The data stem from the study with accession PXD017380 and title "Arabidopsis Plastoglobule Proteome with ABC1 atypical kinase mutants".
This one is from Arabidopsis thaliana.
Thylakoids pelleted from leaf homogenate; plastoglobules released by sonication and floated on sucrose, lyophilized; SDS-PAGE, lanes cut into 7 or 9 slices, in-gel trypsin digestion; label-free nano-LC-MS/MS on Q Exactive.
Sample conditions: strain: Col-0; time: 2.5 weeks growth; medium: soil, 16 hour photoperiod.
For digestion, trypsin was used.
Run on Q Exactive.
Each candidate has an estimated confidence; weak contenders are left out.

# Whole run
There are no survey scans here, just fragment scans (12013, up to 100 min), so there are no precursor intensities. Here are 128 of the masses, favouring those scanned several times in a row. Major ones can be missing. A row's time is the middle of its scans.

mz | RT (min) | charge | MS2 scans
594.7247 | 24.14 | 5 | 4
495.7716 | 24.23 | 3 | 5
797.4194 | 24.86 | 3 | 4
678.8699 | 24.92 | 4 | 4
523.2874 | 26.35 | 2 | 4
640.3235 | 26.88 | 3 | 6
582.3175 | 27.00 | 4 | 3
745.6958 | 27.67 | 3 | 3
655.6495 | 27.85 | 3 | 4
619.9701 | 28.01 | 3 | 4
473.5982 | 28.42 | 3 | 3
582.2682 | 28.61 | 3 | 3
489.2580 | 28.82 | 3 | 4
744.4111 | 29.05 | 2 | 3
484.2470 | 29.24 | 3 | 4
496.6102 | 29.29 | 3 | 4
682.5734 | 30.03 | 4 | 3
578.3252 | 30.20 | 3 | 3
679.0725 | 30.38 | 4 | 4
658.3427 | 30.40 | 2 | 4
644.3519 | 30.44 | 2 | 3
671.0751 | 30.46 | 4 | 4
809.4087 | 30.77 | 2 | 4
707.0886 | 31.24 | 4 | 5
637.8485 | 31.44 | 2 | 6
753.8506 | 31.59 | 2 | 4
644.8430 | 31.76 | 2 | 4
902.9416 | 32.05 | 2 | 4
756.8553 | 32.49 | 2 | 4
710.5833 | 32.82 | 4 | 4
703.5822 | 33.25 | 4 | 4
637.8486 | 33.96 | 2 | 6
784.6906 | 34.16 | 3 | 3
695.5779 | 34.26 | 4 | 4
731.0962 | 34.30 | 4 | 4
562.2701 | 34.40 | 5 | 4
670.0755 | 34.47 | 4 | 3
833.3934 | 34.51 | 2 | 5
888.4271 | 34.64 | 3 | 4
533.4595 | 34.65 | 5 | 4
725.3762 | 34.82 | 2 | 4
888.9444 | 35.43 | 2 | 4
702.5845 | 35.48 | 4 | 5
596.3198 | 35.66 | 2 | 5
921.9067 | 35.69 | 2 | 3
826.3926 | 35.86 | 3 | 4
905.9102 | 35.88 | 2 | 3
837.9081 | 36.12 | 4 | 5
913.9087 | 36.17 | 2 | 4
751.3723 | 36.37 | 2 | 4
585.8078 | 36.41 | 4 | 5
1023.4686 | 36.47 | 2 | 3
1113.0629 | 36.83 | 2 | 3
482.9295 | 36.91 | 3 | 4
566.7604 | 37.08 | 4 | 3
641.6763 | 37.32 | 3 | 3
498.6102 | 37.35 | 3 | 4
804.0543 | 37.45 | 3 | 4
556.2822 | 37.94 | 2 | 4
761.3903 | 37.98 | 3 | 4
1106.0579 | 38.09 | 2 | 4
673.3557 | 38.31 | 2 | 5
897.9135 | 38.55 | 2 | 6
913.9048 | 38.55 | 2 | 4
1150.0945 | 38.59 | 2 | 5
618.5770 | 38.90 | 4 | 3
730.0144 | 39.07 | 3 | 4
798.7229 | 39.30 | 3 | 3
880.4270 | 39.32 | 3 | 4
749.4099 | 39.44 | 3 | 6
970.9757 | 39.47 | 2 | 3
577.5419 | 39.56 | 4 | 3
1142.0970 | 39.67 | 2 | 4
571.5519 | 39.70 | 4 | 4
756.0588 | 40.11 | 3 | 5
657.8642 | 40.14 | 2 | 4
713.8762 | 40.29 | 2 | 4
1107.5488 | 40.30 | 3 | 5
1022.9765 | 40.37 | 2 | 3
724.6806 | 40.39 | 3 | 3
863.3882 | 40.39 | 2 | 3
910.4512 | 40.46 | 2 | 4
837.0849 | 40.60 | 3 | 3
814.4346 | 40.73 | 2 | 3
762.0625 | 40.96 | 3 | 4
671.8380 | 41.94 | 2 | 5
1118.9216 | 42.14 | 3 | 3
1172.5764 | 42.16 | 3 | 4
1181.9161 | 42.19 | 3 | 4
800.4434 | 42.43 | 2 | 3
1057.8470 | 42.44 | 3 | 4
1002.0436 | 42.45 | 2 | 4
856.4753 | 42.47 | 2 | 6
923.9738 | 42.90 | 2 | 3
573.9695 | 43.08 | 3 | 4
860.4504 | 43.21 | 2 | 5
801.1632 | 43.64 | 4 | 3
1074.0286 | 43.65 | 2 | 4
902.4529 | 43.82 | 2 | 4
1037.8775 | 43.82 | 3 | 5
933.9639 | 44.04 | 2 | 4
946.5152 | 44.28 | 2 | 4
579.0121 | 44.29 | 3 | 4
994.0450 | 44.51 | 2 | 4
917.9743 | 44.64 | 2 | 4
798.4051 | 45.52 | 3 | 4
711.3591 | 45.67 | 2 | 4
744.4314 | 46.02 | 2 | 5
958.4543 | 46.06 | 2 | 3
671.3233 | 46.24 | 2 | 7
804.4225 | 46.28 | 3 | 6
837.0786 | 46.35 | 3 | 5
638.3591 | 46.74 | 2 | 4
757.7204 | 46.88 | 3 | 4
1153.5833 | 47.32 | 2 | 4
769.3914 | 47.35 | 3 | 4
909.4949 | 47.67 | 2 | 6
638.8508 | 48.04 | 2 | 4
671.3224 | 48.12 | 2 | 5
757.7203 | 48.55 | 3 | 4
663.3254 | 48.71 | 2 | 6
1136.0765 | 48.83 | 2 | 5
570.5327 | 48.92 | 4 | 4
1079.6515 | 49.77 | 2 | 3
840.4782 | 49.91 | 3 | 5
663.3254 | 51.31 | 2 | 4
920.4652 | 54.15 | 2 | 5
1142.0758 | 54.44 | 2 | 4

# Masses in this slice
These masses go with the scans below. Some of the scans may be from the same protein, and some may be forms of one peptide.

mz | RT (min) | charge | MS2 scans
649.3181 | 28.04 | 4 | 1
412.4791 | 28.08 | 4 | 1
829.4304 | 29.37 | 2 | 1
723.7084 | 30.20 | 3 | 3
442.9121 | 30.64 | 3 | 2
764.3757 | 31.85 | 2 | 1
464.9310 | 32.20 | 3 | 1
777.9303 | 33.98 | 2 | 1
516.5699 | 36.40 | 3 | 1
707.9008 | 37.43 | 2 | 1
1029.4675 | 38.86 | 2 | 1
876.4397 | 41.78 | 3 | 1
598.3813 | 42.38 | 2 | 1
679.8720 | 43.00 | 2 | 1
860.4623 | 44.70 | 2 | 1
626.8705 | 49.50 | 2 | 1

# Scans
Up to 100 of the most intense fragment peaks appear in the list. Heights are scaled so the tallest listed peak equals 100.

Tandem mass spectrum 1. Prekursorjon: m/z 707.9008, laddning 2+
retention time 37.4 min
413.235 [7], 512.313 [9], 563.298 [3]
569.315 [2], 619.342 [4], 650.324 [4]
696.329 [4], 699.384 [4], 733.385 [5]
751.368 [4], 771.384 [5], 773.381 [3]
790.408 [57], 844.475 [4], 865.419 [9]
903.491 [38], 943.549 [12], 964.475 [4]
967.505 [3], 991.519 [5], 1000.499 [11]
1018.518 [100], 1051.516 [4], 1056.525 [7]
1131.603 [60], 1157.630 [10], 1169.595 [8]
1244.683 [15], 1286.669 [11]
Match: VALLDLGNNSISAK 99%
Source protein: T10O24.12 (Q9XIK2)
Marked peaks: b5 at 512.313, y6 at 619.342, precursor-NH3^2+ at 699.384, y7 at 733.385, y8-NH3 at 773.381, y8 at 790.408, y9 at 903.491, y10-H2O at 1000.499, y10 at 1018.518, y11 at 1131.603, y12 at 1244.683

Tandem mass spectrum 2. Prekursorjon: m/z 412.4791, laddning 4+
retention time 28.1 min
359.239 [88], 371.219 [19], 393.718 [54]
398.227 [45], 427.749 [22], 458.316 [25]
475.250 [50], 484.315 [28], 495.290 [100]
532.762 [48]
Match: LKELVDYGPHPPPGK 90%
Source protein: DNA-directed RNA polymerase II subunit RPB1 (NRPB1, P18616)
Marked peaks: y8^2+ at 393.718, y9^2+ at 475.250, b4 at 484.315, y5 at 495.290, y10^2+ at 532.762

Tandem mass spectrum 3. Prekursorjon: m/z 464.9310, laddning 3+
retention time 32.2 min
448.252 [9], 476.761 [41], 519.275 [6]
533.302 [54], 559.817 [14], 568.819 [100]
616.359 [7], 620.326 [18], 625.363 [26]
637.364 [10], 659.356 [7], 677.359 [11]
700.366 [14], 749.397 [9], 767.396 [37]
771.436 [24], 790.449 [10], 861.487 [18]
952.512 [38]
Match: [Acetyl]-TIALGKFTKDEK 99%
Source protein: Photosystem II D2 protein (psbD, P56761)
Marked peaks: y7^2+ at 448.252, y8^2+ at 476.761, y4 at 519.275, y9^2+ at 533.302, y10-H2O^2+ at 559.817, y10^2+ at 568.819, y11-H2O^2+ at 616.359, y5 at 620.326, y11^2+ at 625.363, y6 at 767.396, y8 at 952.512

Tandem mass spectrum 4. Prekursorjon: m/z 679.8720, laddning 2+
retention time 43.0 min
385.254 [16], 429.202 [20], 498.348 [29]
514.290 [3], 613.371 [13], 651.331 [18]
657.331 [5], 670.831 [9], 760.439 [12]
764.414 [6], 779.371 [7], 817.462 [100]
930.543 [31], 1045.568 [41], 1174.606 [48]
Match: ALEDIGFDLPIR 99%
Source protein: Pentatricopeptide repeat-containing protein At3g18110, chloroplastic (EMB1270, Q5G1S8)
Marked peaks: y3 at 385.254, b4 at 429.202, y4 at 498.348, y9-H2O^2+ at 514.290, y5 at 613.371, y6 at 760.439, y7 at 817.462, y8 at 930.543, y9 at 1045.568, y10 at 1174.606

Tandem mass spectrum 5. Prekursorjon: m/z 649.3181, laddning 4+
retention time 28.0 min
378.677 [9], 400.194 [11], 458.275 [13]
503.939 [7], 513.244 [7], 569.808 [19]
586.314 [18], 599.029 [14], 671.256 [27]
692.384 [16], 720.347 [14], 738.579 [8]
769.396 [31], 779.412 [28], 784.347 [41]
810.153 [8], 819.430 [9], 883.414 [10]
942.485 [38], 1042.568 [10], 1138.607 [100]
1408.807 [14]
Match: GGHNASM[Oxidation]IVSSPSTNPVYSPHPSVR 90%
Source protein: Uncharacterized protein (C24_LOCUS7997, A0A5S9WZ03)
Marked peaks: y4 at 458.275, y10^2+ at 569.808, b7 at 671.256, y6 at 692.384, b8-CH4SO at 720.347, y14^2+ at 769.396, b8 at 784.347, b9 at 883.414, y8 at 942.485, y10 at 1138.607

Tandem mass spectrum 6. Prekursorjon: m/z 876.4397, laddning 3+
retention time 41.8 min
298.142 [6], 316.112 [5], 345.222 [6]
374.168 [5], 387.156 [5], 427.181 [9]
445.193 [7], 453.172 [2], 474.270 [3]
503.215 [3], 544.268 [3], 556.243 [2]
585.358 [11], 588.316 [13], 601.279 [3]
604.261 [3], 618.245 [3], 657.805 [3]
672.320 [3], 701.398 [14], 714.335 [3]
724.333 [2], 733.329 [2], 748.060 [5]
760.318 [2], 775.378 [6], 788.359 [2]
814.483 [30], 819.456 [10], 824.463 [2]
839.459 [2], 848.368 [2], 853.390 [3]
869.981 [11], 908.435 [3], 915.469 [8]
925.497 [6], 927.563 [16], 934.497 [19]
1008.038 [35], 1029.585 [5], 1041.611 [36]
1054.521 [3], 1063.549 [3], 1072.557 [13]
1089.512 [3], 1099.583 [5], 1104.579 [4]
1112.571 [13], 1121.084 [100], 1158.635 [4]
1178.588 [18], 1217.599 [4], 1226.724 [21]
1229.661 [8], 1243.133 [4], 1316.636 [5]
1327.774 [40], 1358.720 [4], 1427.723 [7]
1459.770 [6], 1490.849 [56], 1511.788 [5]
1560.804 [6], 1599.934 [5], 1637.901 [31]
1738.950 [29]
Match: AAEDPEFETFYTK[Carbamidomethyl]NILLNEGIR 75% / anything else 25%
Source protein: Photosystem II D2 protein (psbD, P56761), if the peptide is right
Marked peaks: y3 at 345.222, b4 at 387.156, y4 at 474.270, internal-PEFE at 503.215, y5 at 588.316, internal-PEFET at 604.261, y6 at 701.398, b7 at 760.318, y7 at 814.483, y13^2+ at 819.456, y14^2+ at 869.981, y15-H2O^2+ at 925.497, y8 at 927.563, y15^2+ at 934.497, y16^2+ at 1008.038, y9 at 1041.611, y17-H2O^2+ at 1063.549, y17^2+ at 1072.557, y18-NH3^2+ at 1112.571, y18^2+ at 1121.084, y19^2+ at 1178.588, y10 at 1226.724, y20^2+ at 1243.133, y11 at 1327.774, y12 at 1490.849, y13 at 1637.901, y14 at 1738.950

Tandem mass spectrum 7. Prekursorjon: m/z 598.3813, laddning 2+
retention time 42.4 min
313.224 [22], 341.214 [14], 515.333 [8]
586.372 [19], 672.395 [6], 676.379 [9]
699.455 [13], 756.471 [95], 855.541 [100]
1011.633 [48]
Match: ALGVVGLALNLR 99%
Source protein: Photosystem II D2 protein (psbD, P56761)
Marked peaks: a4 at 313.224, b4 at 341.214, y4 at 515.333, y5 at 586.372, y6 at 699.455, y7 at 756.471, y8 at 855.541, y10 at 1011.633

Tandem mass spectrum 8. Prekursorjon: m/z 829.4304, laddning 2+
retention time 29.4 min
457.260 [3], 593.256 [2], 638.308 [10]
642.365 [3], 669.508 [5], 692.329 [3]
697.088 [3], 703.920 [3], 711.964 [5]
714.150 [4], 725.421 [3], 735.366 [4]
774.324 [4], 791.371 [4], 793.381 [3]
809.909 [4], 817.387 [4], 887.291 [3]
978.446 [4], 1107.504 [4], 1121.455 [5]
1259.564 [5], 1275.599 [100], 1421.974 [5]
Match: ALVVPAENATSTASGNR 90%
Source protein: ERAD-associated E3 ubiquitin-protein ligase HRD1B (HRD1B, Q6NPT7)
Marked peaks: y13^2+ at 638.308, y7 at 692.329, y8 at 793.381, y10 at 978.446, y11 at 1107.504, y13 at 1275.599

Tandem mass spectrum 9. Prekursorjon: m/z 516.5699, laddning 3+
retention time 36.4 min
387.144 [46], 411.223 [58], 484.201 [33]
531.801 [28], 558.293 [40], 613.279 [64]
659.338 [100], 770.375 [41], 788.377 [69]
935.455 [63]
Match: AAEDPEFETFYTK 99%
Source protein: Photosystem II D2 protein (psbD, P56761)
Marked peaks: b4 at 387.144, y3 at 411.223, b5 at 484.201, y4 at 558.293, y5 at 659.338, y6-H2O at 770.375, y6 at 788.377, y7 at 935.455

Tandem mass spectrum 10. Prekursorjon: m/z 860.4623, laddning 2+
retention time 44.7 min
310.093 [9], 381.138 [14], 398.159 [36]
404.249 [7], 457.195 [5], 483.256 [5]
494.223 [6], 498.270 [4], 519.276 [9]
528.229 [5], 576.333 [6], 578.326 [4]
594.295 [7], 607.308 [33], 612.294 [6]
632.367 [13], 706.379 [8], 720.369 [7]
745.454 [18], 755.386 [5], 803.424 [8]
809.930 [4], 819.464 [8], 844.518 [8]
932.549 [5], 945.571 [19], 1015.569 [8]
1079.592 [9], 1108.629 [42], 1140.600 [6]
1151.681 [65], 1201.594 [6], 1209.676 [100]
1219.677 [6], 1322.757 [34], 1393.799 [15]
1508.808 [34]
Match: NPDAITYTVLIDSLGK 99%
Source protein: Pentatricopeptide repeat-containing protein At3g18110, chloroplastic (EMB1270, Q5G1S8)
Marked peaks: b4-NH3 at 381.138, y4 at 404.249, b5-NH3 at 494.223, y5 at 519.276, b6-H2O at 594.295, b6 at 612.294, y6 at 632.367, y7 at 745.454, y8 at 844.518, y9 at 945.571, y10 at 1108.629, y11 at 1209.676, y12 at 1322.757, y13 at 1393.799, y14 at 1508.808

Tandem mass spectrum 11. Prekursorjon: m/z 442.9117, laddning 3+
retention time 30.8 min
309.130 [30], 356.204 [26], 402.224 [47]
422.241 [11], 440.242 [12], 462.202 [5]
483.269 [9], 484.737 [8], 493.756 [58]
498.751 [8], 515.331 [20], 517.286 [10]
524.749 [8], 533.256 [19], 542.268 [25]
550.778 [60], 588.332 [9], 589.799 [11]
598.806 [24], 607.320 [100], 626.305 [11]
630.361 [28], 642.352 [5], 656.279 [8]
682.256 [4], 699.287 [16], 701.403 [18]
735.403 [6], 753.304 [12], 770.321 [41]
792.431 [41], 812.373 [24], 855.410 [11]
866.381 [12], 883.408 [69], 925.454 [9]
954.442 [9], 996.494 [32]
Match: LLNH[Carbamidomethyl]GFADAIAK 90%
Source protein: Triose phosphate/phosphate translocator TPT, chloroplastic (TPT, Q9ZSR7)
Marked peaks: internal-NH[Carbamidomethyl] at 309.130, y9^2+ at 493.756, b9^2+ at 498.751, b4-H2O at 517.286, y10-NH3^2+ at 542.268, y10^2+ at 550.778, y6 at 588.332, y11-NH3^2+ at 598.806, y11^2+ at 607.320, y7 at 735.403, y8 at 792.431, b8 at 925.454, b9 at 996.494

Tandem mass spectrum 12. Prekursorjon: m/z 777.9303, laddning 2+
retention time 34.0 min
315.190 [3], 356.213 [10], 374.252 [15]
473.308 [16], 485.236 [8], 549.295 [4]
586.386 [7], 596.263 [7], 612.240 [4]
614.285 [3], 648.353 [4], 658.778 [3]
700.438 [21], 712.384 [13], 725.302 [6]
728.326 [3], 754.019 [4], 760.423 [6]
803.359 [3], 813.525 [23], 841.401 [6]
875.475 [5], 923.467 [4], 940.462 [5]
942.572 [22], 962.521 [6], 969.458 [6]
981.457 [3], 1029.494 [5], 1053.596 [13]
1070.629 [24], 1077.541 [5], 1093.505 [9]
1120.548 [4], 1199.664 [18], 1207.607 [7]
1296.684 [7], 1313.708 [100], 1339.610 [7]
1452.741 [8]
Match: LQNEQELNLVQVK 99%
Source protein: Uncharacterized protein (C24_LOCUS7997, A0A5S9WZ03)
Marked peaks: y4 at 473.308, b4 at 485.236, y5 at 586.386, b5-NH3 at 596.263, y11-H2O^2+ at 648.353, y6 at 700.438, y12-H2O^2+ at 712.384, b6-NH3 at 725.302, y7 at 813.525, y8 at 942.572, b8 at 969.458, y9-NH3 at 1053.596, y9 at 1070.629, y10 at 1199.664, y11-NH3 at 1296.684, y11 at 1313.708

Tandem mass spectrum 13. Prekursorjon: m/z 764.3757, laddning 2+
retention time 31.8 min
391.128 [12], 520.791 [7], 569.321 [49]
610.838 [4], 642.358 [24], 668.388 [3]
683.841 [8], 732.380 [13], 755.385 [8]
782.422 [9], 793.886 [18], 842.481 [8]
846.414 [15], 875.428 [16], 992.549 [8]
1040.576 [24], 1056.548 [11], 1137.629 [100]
Match: NEM[Oxidation]PPTSIPEIQR 90%
Source protein: Probable pre-mRNA-splicing factor ATP-dependent RNA helicase DEAH5 (At3g26560, Q38953)
Marked peaks: b3 at 391.128, y9^2+ at 520.791, y10^2+ at 569.321, y5 at 642.358, precursor-CH4SO^2+ at 732.380, y7 at 842.481, y9 at 1040.576, y10 at 1137.629

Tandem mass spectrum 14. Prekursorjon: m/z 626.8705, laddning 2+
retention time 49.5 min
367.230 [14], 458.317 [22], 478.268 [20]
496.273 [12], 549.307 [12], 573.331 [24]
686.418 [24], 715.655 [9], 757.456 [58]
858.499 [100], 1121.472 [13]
Match: [Gln->pyro-Glu]-QAVITAIDLLGR 90%
Source protein: Protein SHOOT GRAVITROPISM 6 (SGR6, F4IP13)
Marked peaks: b5-H2O at 478.268, b5 at 496.273, b6-H2O at 549.307, y5 at 573.331, y6 at 686.418, y7 at 757.456, y8 at 858.499

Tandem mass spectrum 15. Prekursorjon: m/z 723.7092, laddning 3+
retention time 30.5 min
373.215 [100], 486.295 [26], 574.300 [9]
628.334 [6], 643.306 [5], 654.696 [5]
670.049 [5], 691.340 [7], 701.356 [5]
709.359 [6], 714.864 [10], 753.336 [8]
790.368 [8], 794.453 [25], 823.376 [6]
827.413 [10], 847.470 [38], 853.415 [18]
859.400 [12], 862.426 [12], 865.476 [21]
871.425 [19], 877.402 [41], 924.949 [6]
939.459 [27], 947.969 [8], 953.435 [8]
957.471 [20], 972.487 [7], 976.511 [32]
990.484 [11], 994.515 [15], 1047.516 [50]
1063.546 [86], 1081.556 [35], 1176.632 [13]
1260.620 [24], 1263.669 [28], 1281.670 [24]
Match: unassigned

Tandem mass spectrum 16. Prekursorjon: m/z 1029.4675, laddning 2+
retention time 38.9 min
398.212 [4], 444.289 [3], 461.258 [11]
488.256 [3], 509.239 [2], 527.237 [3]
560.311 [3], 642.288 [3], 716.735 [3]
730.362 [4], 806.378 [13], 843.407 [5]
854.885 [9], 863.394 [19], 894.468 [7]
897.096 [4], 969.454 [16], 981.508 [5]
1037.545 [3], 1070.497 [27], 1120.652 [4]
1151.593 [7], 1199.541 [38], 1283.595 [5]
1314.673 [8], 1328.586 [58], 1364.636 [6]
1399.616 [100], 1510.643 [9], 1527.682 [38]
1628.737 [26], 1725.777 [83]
Match: AFNPTQAEETYS[Formyl]MVTANR 85% / anything else 15%
Source protein: Photosystem II D2 protein (psbD, P56761)
Marked peaks: y9-NH3^2+ at 527.237, y5 at 560.311, b6-NH3 at 642.288, b7 at 730.362, y7 at 806.378, y15-NH3^2+ at 854.885, y15^2+ at 863.394, y8 at 969.454, y9 at 1070.497, y10 at 1199.541, y11 at 1328.586, y12 at 1399.616, y13-NH3 at 1510.643, y13 at 1527.682, y14 at 1628.737, y15 at 1725.777

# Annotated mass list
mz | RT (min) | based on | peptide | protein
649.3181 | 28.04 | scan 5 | GGHNASM[Oxidation]IVSSPSTNPVYSPHPSVR | Uncharacterized protein (A0A5S9WZ03)
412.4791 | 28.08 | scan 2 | LKELVDYGPHPPPGK | NRPB1
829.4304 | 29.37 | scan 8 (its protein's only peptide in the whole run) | ALVVPAENATSTASGNR | HRD1B (rests on one peptide)
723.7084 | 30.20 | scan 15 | unlabelled | -
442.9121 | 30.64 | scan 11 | LLNH[Carbamidomethyl]GFADAIAK | TPT
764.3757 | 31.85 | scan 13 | NEM[Oxidation]PPTSIPEIQR | At3g26560
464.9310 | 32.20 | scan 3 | [Acetyl]-TIALGKFTKDEK | psbD
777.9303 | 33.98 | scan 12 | LQNEQELNLVQVK | Uncharacterized protein (A0A5S9WZ03)
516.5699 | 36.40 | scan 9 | AAEDPEFETFYTK | psbD
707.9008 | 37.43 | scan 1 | VALLDLGNNSISAK | T10O24.12 (Q9XIK2)
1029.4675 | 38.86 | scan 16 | AFNPTQAEETYS[Formyl]MVTANR | psbD
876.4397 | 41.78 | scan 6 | AAEDPEFETFYTK[Carbamidomethyl]NILLNEGIR (uncertain) | psbD, if the peptide is right
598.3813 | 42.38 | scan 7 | ALGVVGLALNLR | psbD
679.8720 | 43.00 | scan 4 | ALEDIGFDLPIR | EMB1270
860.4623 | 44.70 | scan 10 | NPDAITYTVLIDSLGK | EMB1270
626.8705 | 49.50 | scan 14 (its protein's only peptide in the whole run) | [Gln->pyro-Glu]-QAVITAIDLLGR | SGR6 (rests on one peptide)

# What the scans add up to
- Scans 3, 7, 9 and 16: 4 peptides of Photosystem II D2 protein (psbD, P56761). These scans cover residues 2-13, 235-252, 284-295 and 306-318 of its 353 residues. Scan 6 may belong here too.
- Scans 4 and 10: 2 peptides of Pentatricopeptide repeat-containing protein At3g18110, chloroplastic (EMB1270, Q5G1S8). These scans cover residues 435-450 and 1162-1173 of its 1440 residues.
- Scans 5 and 12: 2 peptides of Uncharacterized protein (C24_LOCUS7997, A0A5S9WZ03). These scans cover residues 1083-1107 and 1664-1676 of its 3858 residues.